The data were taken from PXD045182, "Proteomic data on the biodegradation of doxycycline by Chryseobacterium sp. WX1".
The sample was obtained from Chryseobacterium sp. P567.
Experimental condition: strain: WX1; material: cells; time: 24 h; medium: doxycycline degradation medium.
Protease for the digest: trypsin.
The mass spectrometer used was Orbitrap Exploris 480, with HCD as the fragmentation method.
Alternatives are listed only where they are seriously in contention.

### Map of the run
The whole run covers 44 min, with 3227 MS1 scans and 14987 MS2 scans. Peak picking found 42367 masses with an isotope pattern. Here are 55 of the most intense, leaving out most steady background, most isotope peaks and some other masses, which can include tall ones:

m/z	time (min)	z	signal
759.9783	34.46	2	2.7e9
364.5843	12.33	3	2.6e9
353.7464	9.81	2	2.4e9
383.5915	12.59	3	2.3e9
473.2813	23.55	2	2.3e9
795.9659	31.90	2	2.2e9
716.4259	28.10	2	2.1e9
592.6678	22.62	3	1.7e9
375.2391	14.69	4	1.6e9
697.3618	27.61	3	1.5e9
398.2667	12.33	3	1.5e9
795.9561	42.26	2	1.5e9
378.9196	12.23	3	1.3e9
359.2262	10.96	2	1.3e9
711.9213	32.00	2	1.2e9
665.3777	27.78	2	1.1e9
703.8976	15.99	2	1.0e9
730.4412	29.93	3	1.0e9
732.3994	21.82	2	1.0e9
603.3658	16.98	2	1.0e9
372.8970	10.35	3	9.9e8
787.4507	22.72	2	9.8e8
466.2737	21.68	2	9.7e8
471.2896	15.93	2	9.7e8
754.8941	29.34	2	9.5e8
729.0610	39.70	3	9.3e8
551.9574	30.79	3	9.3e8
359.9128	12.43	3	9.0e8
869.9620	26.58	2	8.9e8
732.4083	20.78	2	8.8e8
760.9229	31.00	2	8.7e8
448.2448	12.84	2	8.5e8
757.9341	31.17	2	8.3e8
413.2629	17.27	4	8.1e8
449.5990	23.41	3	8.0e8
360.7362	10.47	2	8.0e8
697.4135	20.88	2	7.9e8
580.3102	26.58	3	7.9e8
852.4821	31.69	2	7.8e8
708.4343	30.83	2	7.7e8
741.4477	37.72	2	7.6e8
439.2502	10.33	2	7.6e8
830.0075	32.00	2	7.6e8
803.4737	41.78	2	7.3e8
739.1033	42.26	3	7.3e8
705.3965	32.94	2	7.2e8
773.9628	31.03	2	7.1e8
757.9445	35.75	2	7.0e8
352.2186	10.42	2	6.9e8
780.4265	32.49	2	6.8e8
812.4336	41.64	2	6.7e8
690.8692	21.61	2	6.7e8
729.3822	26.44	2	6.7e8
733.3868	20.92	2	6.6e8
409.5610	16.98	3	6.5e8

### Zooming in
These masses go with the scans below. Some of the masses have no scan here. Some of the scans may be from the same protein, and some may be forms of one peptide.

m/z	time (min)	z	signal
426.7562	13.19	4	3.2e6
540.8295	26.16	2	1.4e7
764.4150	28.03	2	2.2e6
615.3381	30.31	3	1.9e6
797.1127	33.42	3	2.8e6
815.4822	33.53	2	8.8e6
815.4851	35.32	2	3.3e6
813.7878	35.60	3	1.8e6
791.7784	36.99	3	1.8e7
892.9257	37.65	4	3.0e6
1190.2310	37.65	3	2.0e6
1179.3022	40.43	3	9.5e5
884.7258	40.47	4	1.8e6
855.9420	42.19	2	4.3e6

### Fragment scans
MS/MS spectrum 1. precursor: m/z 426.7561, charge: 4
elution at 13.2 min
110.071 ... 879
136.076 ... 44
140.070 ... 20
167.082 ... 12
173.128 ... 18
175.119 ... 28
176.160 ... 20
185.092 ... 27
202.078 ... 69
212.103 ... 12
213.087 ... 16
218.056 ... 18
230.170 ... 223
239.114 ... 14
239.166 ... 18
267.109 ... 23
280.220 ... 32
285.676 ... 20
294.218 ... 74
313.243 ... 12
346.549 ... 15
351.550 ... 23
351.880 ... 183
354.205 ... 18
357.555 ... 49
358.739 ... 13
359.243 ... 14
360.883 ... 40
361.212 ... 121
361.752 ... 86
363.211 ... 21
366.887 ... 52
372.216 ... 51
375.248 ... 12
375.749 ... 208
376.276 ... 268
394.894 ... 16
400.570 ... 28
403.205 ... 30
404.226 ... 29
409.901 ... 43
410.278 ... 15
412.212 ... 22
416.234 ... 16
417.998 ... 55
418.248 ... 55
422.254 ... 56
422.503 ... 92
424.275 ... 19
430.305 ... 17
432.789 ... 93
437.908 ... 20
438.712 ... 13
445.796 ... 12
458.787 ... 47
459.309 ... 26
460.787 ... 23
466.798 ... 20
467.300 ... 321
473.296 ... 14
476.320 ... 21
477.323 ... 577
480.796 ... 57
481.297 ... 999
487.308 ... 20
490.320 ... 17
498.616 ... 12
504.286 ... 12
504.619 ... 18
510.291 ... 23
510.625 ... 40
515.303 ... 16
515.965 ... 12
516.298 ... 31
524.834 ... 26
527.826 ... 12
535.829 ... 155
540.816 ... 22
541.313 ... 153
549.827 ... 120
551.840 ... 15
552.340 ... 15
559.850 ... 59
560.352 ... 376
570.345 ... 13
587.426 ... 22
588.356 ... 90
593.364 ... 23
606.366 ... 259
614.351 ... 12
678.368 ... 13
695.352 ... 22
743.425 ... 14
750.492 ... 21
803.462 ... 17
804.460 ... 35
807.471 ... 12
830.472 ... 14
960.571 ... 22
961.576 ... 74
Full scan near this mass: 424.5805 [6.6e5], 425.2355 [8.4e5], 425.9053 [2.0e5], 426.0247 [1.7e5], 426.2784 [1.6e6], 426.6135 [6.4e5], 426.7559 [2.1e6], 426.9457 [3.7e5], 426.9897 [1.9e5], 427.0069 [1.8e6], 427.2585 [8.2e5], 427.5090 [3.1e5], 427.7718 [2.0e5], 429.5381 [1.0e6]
Peptide call: (+229.16)-K(+229.16)YPNHETK(+229.16)
Chance of being right: 99%
Other contenders: none close
From: Crossover junction endodeoxyribonuclease RuvC (ruvC, A0A411DHS7, Chryseobacterium indologenes)
Labelled peaks: 110.071 = Imm-H; 136.076 = Imm-Y; 212.103 = PN internal; 230.170 = cleaved tag; 239.114 = HE-CO internal; 239.166 = y2++; 267.109 = HE internal; 294.218 = b1++; 363.211 = y4-H2O++; 366.887 = b5+++; 372.216 = y4++; 375.749 = b2++; 376.276 = y1; 409.901 = b6+++; 422.254 = precursor-H2O++++; 422.503 = precursor-NH3++++; 424.275 = b3++; 459.309 = y2-H2O; 477.323 = y2; 481.297 = b4++; 540.816 = b5-H2O++; 541.313 = b5-NH3++; 549.827 = b5++; 587.426 = b1; 588.356 = y3-H2O; 606.366 = y3; 614.351 = b6++; 743.425 = y4; 750.492 = b2

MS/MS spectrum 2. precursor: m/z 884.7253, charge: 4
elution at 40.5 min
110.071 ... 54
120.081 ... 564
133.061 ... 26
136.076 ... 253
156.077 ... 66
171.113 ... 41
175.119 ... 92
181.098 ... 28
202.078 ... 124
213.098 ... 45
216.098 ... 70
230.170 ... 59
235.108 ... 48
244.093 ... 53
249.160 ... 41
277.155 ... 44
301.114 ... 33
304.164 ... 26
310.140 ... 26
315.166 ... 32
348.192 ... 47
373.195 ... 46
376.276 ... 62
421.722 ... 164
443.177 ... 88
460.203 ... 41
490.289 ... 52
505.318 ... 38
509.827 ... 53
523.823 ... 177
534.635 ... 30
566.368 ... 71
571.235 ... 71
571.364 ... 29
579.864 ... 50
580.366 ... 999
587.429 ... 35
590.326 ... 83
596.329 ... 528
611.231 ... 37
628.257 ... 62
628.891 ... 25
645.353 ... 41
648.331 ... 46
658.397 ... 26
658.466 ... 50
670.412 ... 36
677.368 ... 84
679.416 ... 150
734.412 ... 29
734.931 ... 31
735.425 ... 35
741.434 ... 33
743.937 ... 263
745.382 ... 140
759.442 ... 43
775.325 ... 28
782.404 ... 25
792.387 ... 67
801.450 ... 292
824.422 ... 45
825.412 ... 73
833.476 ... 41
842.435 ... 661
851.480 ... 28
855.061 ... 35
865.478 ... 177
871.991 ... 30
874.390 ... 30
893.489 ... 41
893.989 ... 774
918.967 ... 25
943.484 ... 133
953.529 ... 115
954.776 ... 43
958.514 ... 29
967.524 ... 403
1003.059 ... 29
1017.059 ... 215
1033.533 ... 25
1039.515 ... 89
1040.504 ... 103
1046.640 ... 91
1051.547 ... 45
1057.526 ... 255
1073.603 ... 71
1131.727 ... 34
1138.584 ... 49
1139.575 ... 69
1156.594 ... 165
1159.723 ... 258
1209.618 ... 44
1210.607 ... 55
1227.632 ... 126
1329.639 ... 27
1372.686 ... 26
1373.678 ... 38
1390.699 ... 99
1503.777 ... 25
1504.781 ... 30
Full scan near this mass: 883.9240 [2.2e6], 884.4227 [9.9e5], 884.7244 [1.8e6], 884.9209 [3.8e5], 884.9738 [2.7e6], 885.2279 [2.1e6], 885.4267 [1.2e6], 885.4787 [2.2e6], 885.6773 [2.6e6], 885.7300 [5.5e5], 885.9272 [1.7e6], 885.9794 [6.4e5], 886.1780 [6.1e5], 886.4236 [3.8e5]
Peptide call: (+229.16)-K(+229.16)APSGFIPTEDQGFVLYAVNTPPGSSLER
Chance of being right: 99%
Other contenders: none close
From: Efflux RND transporter permease subunit (EU348_06050, A0A411DK92, Chryseobacterium indologenes)
Labelled peaks: 120.081 = Imm-F; 136.076 = Imm-Y; 171.113 = AV internal; 175.119 = y1; 216.098 = NT internal; 230.170 = cleaved tag; 235.108 = YA internal; 244.093 = DQ internal; 249.160 = LY-CO internal; 277.155 = LY internal; 301.114 = DQG internal; 304.164 = y2; 315.166 = VNT internal; 348.192 = LYA internal; 373.195 = y7++; 421.722 = y8++; 443.177 = PTED internal; 523.823 = b6++; 571.235 = PTEDQ internal; 571.364 = b7-H2O++; 580.366 = b7++; 587.429 = b1; 628.257 = PTEDQG internal; 628.891 = b8++; 648.331 = y6; 658.466 = b2; 670.412 = b9-H2O++; 679.416 = b9++; 734.931 = b10-H2O++; 735.425 = b10-NH3++; 743.937 = b10++; 745.382 = y7; 801.450 = b11++; 824.422 = y8-H2O; 825.412 = y8-NH3; 842.435 = y8; 865.478 = b12++; 893.989 = b13++; 943.484 = y9; 958.514 = b14-H2O++; 967.524 = b14++; 1017.059 = b15++; 1039.515 = y10-H2O; 1040.504 = y10-NH3; 1046.640 = b6; 1057.526 = y10; 1073.603 = b16++; 1131.727 = a7; 1138.584 = y11-H2O; 1139.575 = y11-NH3; 1156.594 = y11; 1159.723 = b7; 1209.618 = y12-H2O; 1210.607 = y12-NH3; 1227.632 = y12; 1372.686 = y13-H2O; 1373.678 = y13-NH3; 1390.699 = y13; 1503.777 = y14; 1504.781 = y14 isotope

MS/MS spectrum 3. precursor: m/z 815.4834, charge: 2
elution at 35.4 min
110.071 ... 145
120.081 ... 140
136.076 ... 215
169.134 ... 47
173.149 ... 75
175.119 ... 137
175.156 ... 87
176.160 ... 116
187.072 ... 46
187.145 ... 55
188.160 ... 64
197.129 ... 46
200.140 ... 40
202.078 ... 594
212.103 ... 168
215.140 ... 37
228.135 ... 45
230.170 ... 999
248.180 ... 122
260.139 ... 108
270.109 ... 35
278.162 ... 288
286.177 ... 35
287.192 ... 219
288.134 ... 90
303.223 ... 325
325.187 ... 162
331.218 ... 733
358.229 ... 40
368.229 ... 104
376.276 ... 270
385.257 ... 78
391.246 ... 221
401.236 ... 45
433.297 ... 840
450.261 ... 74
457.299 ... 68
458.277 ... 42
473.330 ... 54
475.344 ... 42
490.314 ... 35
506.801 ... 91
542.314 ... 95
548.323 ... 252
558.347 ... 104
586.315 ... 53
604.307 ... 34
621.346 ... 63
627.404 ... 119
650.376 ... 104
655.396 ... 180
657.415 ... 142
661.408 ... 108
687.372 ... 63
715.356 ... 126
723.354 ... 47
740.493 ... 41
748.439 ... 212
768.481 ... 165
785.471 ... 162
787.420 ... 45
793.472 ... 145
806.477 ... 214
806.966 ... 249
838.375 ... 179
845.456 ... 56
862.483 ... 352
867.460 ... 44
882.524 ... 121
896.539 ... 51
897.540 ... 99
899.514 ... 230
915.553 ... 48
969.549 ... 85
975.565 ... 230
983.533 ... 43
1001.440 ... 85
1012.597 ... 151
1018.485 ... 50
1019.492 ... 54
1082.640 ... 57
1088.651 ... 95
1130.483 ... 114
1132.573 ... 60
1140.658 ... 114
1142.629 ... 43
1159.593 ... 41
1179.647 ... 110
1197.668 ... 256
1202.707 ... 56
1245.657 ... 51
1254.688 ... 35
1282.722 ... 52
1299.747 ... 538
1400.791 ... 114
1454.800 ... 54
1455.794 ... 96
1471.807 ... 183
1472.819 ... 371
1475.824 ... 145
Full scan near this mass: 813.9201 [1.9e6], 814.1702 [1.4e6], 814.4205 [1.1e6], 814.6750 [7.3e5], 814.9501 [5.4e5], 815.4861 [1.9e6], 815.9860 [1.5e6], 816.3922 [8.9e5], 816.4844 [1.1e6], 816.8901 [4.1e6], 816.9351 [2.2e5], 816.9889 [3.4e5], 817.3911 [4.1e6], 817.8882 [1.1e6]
Peptide call: (+229.16)-TPNLLNSIN(+0.98)GK(+229.16)
Chance of being right: 99%
Other contenders: none close
From: SusC/RagA family TonB-linked outer membrane protein (EU348_17845, A0A411DRF0, Chryseobacterium indologenes)
Labelled peaks: 200.140 = NL-CO internal; 212.103 = PN internal; 228.135 = NL internal; 230.170 = cleaved tag; 303.223 = a1; 325.187 = PNL internal; 331.218 = b1; 376.276 = y1; 433.297 = y2; 542.314 = b3; 548.323 = y3; 627.404 = a4; 650.376 = y10++; 655.396 = b4; 661.408 = y4; 748.439 = y5; 768.481 = b5; 806.477 = precursor-H2O++; 806.966 = precursor-NH3++; 845.456 = y6-NH3; 862.483 = y6; 882.524 = b6; 969.549 = b7; 975.565 = y7; 1082.640 = b8; 1088.651 = y8; 1179.647 = b9-H2O; 1197.668 = b9; 1254.688 = b10; 1282.722 = y10-NH3; 1299.747 = y10

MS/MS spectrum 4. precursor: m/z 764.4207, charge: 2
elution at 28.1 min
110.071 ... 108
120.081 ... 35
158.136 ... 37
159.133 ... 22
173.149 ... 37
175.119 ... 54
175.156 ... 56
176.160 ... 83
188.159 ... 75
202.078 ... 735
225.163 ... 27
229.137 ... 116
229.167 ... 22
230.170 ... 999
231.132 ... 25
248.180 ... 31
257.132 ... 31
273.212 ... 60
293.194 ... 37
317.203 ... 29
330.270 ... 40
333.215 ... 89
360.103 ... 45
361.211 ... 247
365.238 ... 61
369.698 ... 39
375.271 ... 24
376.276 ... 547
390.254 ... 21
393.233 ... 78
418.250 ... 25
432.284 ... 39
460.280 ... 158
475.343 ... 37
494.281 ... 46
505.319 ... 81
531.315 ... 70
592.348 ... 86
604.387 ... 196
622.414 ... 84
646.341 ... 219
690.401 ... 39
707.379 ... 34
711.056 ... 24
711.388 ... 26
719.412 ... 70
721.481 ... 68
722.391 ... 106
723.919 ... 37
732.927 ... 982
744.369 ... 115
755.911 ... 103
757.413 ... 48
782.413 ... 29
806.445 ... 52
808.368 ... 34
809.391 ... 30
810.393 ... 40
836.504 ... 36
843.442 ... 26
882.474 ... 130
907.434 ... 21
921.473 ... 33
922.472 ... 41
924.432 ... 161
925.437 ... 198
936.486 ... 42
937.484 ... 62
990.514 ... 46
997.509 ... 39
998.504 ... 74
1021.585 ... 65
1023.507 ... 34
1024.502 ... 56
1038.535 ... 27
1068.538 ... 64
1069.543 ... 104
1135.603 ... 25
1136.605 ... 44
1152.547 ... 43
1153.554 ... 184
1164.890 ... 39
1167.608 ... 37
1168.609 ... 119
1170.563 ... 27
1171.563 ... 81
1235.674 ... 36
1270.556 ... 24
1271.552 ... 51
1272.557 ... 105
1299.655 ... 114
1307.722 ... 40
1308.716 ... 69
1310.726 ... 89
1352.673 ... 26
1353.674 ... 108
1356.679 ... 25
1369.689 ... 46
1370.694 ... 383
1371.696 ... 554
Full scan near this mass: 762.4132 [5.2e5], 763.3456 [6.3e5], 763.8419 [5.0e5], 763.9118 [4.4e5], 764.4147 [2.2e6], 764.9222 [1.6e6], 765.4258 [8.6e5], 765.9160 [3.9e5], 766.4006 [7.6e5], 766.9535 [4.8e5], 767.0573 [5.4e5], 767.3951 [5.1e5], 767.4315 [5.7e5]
Peptide call: (+229.16)-YTIDVDTDK(+229.16)
Chance of being right: 90%
Other contenders: none close
From: Efflux RND transporter permease subunit (EU348_06050, A0A411DK92, Chryseobacterium indologenes)
Labelled peaks: 230.170 = cleaved tag; 365.238 = a1; 376.276 = y1; 393.233 = b1; 494.281 = b2; 592.348 = y3; 707.379 = y4; 722.391 = b4; 755.911 = precursor-NH3++; 806.445 = y5; 921.473 = y6; 936.486 = b6; 1135.603 = y8

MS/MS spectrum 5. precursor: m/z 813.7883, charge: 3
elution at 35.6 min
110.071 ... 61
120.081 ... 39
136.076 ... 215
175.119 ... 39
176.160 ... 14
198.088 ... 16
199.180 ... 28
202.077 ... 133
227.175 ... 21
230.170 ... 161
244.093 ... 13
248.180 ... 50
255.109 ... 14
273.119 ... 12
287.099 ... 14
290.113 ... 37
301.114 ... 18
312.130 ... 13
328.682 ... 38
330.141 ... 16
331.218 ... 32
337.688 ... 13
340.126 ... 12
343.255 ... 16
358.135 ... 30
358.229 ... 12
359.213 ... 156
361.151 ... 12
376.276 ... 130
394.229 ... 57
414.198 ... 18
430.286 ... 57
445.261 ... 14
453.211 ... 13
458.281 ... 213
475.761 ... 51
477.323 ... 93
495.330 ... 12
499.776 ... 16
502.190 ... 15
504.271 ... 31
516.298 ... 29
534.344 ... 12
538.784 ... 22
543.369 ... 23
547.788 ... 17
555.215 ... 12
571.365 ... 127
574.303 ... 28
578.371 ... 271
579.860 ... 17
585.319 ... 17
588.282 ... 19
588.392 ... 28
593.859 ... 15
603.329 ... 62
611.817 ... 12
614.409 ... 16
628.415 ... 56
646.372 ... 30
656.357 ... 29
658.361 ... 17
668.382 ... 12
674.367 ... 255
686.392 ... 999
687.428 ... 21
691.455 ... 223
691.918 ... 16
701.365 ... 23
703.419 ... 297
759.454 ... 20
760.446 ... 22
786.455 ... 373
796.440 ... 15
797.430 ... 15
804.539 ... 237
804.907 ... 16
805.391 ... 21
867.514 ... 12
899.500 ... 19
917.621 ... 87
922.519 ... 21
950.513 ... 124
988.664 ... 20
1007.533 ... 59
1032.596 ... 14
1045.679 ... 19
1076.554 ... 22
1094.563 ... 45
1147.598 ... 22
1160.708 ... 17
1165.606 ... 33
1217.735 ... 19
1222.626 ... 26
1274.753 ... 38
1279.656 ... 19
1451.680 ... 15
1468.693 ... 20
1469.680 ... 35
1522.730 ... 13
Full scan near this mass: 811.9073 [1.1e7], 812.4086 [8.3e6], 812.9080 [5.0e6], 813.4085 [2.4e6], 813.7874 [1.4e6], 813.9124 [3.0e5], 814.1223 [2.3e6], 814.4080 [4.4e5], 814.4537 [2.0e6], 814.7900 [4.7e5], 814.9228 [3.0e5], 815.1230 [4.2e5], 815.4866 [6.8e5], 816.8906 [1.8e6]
Peptide call: (+229.16)-GASASALYGSAGGN(+0.98)GAILITTK(+229.16)
Chance of being right: 99%
Other contenders: none close
From: SusC/RagA family TonB-linked outer membrane protein (EU348_17845, A0A411DRF0, Chryseobacterium indologenes)
Labelled peaks: 136.076 = Imm-Y; 230.170 = cleaved tag; 244.093 = N(+0.98)GA internal; 273.119 = GSAG internal; 287.099 = GGN(+0.98)G internal; 301.114 = AGGN(+0.98) internal; 358.229 = b2; 376.276 = y1; 445.261 = b3; 477.323 = y2; 516.298 = b4; 578.371 = y3; 585.319 = b5-H2O; 603.329 = b5; 646.372 = a6; 656.357 = b6-H2O; 674.367 = b6; 691.455 = y4; 804.539 = y5; 917.621 = y6; 922.519 = a8; 950.513 = b8; 988.664 = y7; 1007.533 = b9; 1045.679 = y8; 1076.554 = b10-H2O; 1094.563 = b10; 1147.598 = b11-H2O; 1160.708 = y9; 1165.606 = b11; 1217.735 = y10; 1222.626 = b12; 1274.753 = y11; 1279.656 = b13; 1522.730 = b16

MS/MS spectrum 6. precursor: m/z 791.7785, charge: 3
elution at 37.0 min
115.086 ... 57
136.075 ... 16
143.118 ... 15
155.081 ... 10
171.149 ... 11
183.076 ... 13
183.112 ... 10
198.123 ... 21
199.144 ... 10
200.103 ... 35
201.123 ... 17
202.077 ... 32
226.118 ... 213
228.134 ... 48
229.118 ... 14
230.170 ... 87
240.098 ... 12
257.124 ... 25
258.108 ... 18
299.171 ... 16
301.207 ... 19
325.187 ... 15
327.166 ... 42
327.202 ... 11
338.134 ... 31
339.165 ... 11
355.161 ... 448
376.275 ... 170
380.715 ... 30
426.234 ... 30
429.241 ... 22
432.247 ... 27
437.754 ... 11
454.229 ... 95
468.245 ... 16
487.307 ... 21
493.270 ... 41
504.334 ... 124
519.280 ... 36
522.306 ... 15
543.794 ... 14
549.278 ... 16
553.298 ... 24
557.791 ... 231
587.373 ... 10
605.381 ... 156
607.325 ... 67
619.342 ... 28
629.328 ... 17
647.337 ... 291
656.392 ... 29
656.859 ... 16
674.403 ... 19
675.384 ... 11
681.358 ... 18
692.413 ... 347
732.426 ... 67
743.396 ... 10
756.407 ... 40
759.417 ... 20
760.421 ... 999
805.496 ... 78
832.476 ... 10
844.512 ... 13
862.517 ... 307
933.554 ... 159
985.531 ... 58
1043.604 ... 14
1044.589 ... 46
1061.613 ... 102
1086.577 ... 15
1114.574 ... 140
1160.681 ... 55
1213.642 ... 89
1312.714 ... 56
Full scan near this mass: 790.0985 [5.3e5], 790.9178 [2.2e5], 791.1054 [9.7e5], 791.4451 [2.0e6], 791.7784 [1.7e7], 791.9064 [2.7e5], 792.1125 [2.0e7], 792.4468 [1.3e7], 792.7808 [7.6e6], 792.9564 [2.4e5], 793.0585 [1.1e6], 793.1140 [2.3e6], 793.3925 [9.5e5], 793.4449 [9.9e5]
Peptide call: (+229.16)-AMSQLPQEVVQAGISTQK(+229.16)
Chance of being right: 99%
Other contenders: none close
From: Efflux RND transporter permease subunit (EU348_06050, A0A411DK92, Chryseobacterium indologenes)
Labelled peaks: 171.149 = VV-CO internal; 183.112 = IS-H2O internal; 198.123 = PQ-CO internal; 199.144 = VV internal; 200.103 = QA internal; 201.123 = IS internal; 226.118 = PQ internal; 228.134 = VQ internal; 229.118 = EV internal; 230.170 = cleaved tag; 240.098 = QE-H2O internal; 257.124 = QAG internal; 258.108 = QE internal; 299.171 = VQA internal; 301.207 = b1; 327.202 = VVQ internal; 355.161 = PQE internal; 376.275 = y1; 426.234 = SQLP internal; 432.247 = b2; 454.229 = PQEV internal; 468.245 = LPQE internal; 487.307 = y2-NH3; 504.334 = y2; 519.280 = b3; 522.306 = y8-H2O++; 553.298 = PQEVV internal; 587.373 = y3-H2O; 605.381 = y3; 619.342 = a4; 629.328 = b4-H2O; 647.337 = b4; 674.403 = y4-H2O; 675.384 = y4-NH3; 681.358 = PQEVVQ internal; 692.413 = y4; 732.426 = a5; 743.396 = b5-NH3; 760.421 = b5; 805.496 = y5; 844.512 = y6-H2O; 862.517 = y6; 933.554 = y7; 985.531 = b7; 1043.604 = y8-H2O; 1044.589 = y8-NH3; 1061.613 = y8; 1086.577 = a8; 1114.574 = b8; 1160.681 = y9; 1213.642 = b9; 1312.714 = b10

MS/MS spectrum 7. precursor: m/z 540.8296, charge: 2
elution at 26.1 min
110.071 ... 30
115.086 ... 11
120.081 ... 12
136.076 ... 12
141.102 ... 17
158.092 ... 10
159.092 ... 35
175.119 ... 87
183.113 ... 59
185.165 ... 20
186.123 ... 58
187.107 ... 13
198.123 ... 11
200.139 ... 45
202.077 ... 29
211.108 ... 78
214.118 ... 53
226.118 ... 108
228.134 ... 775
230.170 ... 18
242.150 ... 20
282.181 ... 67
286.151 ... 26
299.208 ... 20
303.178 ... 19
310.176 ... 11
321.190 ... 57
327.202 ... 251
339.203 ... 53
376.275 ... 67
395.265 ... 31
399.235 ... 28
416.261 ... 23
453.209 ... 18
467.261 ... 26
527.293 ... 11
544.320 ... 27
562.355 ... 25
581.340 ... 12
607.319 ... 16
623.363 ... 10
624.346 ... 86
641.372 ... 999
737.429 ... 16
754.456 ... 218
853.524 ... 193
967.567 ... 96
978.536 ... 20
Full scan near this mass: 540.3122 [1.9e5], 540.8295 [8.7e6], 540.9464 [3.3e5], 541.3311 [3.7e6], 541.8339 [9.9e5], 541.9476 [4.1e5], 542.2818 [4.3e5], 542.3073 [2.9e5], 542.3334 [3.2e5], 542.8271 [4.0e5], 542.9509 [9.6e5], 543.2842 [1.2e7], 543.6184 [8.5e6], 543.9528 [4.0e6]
Peptide call: INVIPQIQR
Chance of being right: 99%
Other contenders: none close
From: Efflux RND transporter permease subunit (EU348_06050, A0A411DK92, Chryseobacterium indologenes)
Labelled peaks: 158.092 = y1-NH3; 175.119 = y1; 186.123 = NV-CO internal; 198.123 = PQ-CO internal; 200.139 = a2; 211.108 = b2-NH3; 214.118 = NV internal; 226.118 = PQ internal; 228.134 = b2; 242.150 = QI internal; 286.151 = y2-NH3; 299.208 = a3; 303.178 = y2; 310.176 = b3-NH3; 321.190 = y5++; 327.202 = b3; 339.203 = IPQ internal; 399.235 = y3-NH3; 416.261 = y3; 467.261 = PQIQ internal; 527.293 = y4-NH3; 544.320 = y4; 624.346 = y5-NH3; 641.372 = y5; 737.429 = y6-NH3; 754.456 = y6; 853.524 = y7; 967.567 = y8

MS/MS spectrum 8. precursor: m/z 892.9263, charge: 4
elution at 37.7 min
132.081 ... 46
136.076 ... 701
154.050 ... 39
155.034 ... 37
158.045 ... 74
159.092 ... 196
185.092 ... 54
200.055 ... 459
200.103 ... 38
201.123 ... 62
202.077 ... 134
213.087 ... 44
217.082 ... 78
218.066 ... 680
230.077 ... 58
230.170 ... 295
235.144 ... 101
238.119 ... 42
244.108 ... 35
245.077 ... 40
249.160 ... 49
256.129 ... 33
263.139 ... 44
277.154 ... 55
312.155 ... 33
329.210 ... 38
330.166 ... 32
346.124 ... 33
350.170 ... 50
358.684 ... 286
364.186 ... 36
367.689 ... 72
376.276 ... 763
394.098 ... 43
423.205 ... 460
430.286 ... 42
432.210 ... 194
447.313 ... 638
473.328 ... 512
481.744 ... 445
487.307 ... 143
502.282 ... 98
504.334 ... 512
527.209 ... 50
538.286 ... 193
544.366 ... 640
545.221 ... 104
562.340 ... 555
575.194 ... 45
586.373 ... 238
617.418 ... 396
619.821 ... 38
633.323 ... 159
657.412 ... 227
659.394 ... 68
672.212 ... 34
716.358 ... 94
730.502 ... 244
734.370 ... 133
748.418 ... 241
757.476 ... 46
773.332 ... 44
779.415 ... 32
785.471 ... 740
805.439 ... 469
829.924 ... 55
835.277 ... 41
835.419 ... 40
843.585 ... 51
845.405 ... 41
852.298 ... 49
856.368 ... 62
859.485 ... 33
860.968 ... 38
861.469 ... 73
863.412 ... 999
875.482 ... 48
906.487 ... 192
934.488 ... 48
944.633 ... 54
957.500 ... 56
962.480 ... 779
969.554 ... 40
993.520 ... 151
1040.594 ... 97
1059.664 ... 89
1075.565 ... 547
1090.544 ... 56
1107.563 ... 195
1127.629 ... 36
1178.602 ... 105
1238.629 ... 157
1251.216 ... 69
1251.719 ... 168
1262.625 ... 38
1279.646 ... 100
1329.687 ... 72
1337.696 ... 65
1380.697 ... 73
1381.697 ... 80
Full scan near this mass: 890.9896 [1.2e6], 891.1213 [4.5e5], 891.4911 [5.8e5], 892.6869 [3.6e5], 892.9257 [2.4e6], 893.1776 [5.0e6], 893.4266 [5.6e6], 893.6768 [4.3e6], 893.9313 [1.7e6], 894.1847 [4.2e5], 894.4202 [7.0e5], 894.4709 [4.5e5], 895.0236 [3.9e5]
Peptide call: (+229.16)-SANMTEVLYVTDENDNYTTANSTGWDAK(+229.16)
Chance of being right: 99%
Other contenders: none close
From: HTH cro/C1-type domain-containing protein (EU348_12830, A0A411DNR7, Chryseobacterium indologenes)
Labelled peaks: 136.076 = Imm-Y; 159.092 = Imm-W; 201.123 = VT internal; 217.082 = TD internal; 230.077 = ND internal; 230.170 = cleaved tag; 235.144 = YV-CO internal; 244.108 = GW internal; 245.077 = DE internal; 249.160 = LY-CO internal; 263.139 = YV internal; 277.154 = LY internal; 312.155 = TEV-H2O internal; 330.166 = TEV internal; 346.124 = TDE internal; 364.186 = YVT internal; 376.276 = y1; 430.286 = y2-NH3; 447.313 = y2; 502.282 = b3; 562.340 = y3; 633.323 = b4; 716.358 = b5-H2O; 734.370 = b5; 748.418 = y4; 805.439 = y5; 835.419 = a6; 845.405 = b6-H2O; 863.412 = b6; 906.487 = y6; 934.488 = a7; 962.480 = b7; 993.520 = y7; 1075.565 = b8; 1090.544 = y8-NH3; 1107.563 = y8; 1178.602 = y9; 1238.629 = b9; 1262.625 = y10-NH3; 1279.646 = y10; 1337.696 = b10; 1380.697 = y11; 1381.697 = y11 isotope

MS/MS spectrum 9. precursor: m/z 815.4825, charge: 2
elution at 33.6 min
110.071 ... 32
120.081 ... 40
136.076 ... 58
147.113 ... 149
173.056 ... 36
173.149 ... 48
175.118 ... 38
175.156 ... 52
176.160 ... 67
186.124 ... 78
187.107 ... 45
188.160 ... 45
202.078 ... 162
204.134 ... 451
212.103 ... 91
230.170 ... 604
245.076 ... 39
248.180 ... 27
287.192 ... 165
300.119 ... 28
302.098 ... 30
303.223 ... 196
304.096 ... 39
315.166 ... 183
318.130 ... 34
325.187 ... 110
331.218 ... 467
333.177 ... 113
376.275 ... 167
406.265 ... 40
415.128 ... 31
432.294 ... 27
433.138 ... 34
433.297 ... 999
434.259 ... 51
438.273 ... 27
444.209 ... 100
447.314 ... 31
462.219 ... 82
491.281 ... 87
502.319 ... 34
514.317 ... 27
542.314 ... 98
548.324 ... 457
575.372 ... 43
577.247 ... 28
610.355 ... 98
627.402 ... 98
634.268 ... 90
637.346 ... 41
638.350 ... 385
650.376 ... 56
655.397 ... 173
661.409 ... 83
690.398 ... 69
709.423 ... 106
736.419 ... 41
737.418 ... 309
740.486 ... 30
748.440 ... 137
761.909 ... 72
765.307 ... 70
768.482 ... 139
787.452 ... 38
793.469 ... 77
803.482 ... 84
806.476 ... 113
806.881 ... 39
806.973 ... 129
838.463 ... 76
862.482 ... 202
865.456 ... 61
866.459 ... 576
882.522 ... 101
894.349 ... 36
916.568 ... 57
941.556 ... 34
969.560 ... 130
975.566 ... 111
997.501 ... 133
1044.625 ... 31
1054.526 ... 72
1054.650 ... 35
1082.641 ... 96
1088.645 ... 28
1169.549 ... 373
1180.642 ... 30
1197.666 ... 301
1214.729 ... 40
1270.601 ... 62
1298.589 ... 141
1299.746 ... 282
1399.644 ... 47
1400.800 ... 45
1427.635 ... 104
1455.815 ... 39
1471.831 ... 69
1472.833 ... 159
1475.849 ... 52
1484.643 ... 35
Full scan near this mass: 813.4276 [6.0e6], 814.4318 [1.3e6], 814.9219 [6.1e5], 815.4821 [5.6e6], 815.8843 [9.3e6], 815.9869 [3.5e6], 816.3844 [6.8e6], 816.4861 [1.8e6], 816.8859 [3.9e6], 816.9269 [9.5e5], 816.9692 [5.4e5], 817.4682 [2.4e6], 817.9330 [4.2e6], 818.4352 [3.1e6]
The same precursor as scan 3, but 2 min earlier. Shared peaks include that scan's y3, y4, y5, y6, y7, y8, y10 and y10++.
Peptide call: (+229.16)-TPNLLNSIN(+0.98)GK(+229.16)
Chance of being right: 99%
Other contenders: none close
From: SusC/RagA family TonB-linked outer membrane protein (EU348_17845, A0A411DRF0, Chryseobacterium indologenes)
Labelled peaks: 230.170 = cleaved tag; 303.223 = a1; 315.166 = LNS internal; 325.187 = PNL internal; 331.218 = b1; 376.275 = y1; 433.297 = y2; 438.273 = PNLL internal; 514.317 = a3; 542.314 = b3; 548.324 = y3; 627.402 = a4; 650.376 = y10++; 655.397 = b4; 661.409 = y4; 740.486 = a5; 748.440 = y5; 768.482 = b5; 806.476 = precursor-H2O++; 806.973 = precursor-NH3++; 862.482 = y6; 882.522 = b6; 941.556 = a7; 969.560 = b7; 975.566 = y7; 1054.650 = a8; 1082.641 = b8; 1088.645 = y8; 1180.642 = b9-NH3; 1197.666 = b9; 1299.746 = y10

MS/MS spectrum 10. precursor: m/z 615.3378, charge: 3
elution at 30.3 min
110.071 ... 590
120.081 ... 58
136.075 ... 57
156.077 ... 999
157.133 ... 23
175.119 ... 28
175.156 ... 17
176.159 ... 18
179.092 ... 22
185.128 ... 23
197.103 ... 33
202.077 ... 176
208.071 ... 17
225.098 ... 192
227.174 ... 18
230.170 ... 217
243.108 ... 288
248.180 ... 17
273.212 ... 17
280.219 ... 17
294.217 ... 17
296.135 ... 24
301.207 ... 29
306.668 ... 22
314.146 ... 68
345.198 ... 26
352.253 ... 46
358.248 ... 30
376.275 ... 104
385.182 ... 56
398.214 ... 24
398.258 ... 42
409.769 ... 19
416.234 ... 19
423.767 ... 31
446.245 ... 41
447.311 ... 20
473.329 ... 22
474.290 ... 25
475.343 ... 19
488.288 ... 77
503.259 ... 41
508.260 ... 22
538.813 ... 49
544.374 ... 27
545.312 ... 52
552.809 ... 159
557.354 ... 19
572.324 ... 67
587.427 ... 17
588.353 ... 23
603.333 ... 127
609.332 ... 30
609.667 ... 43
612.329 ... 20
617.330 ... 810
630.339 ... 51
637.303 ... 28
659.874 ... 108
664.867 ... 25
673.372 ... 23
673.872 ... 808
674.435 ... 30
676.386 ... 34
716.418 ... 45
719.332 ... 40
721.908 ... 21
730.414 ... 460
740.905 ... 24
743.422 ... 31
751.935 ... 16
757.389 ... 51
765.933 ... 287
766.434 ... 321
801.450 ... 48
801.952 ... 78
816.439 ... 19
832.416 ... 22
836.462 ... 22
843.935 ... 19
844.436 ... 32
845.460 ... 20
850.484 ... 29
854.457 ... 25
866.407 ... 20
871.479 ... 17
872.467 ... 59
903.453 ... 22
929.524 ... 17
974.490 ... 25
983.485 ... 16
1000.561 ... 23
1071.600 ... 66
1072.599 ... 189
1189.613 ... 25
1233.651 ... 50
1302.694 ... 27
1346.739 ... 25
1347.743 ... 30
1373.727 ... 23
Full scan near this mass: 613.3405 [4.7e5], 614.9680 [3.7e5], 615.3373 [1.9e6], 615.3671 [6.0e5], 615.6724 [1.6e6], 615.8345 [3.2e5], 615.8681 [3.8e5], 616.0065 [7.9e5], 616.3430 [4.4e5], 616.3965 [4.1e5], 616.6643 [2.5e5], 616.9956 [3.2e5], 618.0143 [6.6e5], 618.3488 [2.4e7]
Peptide call: (+229.16)-K(+229.16)QMEEELLAASH
Chance of being right: 99%
Other contenders: none close
From: Efflux RND transporter permease subunit (EU348_06050, A0A411DK92, Chryseobacterium indologenes)
Labelled peaks: 110.071 = Imm-H; 156.077 = y1; 157.133 = LA-CO internal; 185.128 = LA internal; 225.098 = y2-H2O; 227.174 = LL internal; 230.170 = cleaved tag; 243.108 = y2; 294.217 = b1++; 296.135 = y3-H2O; 314.146 = y3; 358.248 = b2++; 385.182 = y4; 423.767 = b3++; 488.288 = b4++; 552.809 = b5++; 587.427 = b1; 609.332 = precursor-H2O+++; 609.667 = precursor-NH3+++; 617.330 = b6++; 664.867 = b7-H2O++; 673.872 = b7++; 721.908 = b8-NH3++; 730.414 = b8++; 765.933 = b9++; 766.434 = b9++ isotope; 801.450 = b10++; 801.952 = b10++ isotope; 1233.651 = b6; 1346.739 = b7; 1347.743 = b7 isotope

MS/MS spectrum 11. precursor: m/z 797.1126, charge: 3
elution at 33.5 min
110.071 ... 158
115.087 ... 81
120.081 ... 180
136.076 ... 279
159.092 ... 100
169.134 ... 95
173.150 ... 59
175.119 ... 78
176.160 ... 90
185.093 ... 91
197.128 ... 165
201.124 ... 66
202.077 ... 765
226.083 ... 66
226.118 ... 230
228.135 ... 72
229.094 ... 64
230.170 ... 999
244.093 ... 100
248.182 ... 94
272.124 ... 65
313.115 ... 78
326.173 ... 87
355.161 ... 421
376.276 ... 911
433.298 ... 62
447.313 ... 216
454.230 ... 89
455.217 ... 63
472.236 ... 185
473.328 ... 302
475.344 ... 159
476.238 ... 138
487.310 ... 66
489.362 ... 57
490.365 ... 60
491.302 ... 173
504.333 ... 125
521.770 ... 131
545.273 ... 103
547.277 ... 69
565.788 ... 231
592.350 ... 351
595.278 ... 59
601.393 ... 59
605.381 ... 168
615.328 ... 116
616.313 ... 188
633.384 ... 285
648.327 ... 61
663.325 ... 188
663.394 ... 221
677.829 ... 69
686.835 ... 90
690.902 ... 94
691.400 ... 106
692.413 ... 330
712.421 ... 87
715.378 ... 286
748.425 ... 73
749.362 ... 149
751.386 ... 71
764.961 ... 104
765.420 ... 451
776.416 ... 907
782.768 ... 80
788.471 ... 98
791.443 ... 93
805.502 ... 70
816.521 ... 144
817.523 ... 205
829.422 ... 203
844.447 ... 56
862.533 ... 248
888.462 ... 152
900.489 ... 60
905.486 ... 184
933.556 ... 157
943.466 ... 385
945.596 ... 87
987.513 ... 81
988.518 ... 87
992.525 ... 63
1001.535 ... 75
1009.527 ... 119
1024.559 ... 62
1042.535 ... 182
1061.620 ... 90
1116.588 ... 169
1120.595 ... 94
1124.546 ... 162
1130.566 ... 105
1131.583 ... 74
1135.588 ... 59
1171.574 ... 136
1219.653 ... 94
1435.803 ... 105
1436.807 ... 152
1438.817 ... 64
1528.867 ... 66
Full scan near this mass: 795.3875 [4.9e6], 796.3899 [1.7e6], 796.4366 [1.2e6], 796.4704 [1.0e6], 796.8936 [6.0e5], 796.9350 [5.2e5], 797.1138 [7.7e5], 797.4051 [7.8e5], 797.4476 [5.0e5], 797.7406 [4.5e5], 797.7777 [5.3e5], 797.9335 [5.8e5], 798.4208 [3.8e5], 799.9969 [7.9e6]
Against scan 6, this peptide measures about 16.00 Da heavier. Recurring here: that scan's y1, y2, y3, y4, y5, y7 and y8. Shifted by that mass: scan 6's b4 to 663.325, b5 to 776.416, b7 to 1001.535, b8 to 1130.566.
Peptide call: (+229.16)-AM(+15.99)SQLPQEVVQAGISTQK(+229.16)
Chance of being right: 99%
Other contenders: none close
From: Efflux RND transporter permease subunit (EU348_06050, A0A411DK92, Chryseobacterium indologenes)
Labelled peaks: 230.170 = cleaved tag; 355.161 = PQE internal; 376.276 = y1; 454.230 = PQEV internal; 487.310 = y2-NH3; 504.333 = y2; 605.381 = y3; 663.325 = b4; 692.413 = y4; 712.421 = b5-CH4SO; 748.425 = a5; 776.416 = b5; 788.471 = y5-NH3; 791.443 = precursor-NH3+++; 805.502 = y5; 933.556 = y7; 1001.535 = b7; 1061.620 = y8; 1130.566 = b8

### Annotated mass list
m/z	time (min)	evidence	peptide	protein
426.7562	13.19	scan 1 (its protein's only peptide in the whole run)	(+229.16)-K(+229.16)YPNHETK(+229.16)	ruvC (rests on one peptide)
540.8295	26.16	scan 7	INVIPQIQR	Efflux RND transporter permease subunit (A0A411DK92)
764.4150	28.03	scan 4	(+229.16)-YTIDVDTDK(+229.16)	Efflux RND transporter permease subunit (A0A411DK92)
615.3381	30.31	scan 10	(+229.16)-K(+229.16)QMEEELLAASH	Efflux RND transporter permease subunit (A0A411DK92)
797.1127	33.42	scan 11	(+229.16)-AM(+15.99)SQLPQEVVQAGISTQK(+229.16)	Efflux RND transporter permease subunit (A0A411DK92)
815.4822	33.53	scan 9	(+229.16)-TPNLLNSIN(+0.98)GK(+229.16)	SusC/RagA family TonB-linked outer membrane protein (A0A411DRF0)
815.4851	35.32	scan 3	(+229.16)-TPNLLNSIN(+0.98)GK(+229.16)	SusC/RagA family TonB-linked outer membrane protein (A0A411DRF0)
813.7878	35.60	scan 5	(+229.16)-GASASALYGSAGGN(+0.98)GAILITTK(+229.16)	SusC/RagA family TonB-linked outer membrane protein (A0A411DRF0)
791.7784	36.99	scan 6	(+229.16)-AMSQLPQEVVQAGISTQK(+229.16)	Efflux RND transporter permease subunit (A0A411DK92)
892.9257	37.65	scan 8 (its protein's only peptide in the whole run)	(+229.16)-SANMTEVLYVTDENDNYTTANSTGWDAK(+229.16)	HTH cro/C1-type domain-containing protein (A0A411DNR7) (rests on one peptide)
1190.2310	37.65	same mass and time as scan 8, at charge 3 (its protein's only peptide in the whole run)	(+229.16)-SANMTEVLYVTDENDNYTTANSTGWDAK(+229.16)	HTH cro/C1-type domain-containing protein (A0A411DNR7) (rests on one peptide)
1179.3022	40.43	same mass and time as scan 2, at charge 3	(+229.16)-K(+229.16)APSGFIPTEDQGFVLYAVNTPPGSSLER	Efflux RND transporter permease subunit (A0A411DK92)
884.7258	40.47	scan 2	(+229.16)-K(+229.16)APSGFIPTEDQGFVLYAVNTPPGSSLER	Efflux RND transporter permease subunit (A0A411DK92)
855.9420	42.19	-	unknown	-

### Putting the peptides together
- Scans 2, 4, 6, 7, 10 and 11: 5 peptides of Efflux RND transporter permease subunit (EU348_06050, A0A411DK92, Chryseobacterium indologenes). These scans cover residues 114-131, 161-169, 562-590, 729-737 and 1049-1060 of its 1060 residues.
- Scans 3, 5 and 9: 2 peptides of SusC/RagA family TonB-linked outer membrane protein (EU348_17845, A0A411DRF0, Chryseobacterium indologenes). These scans cover residues 66-76 and 155-176 of its 986 residues.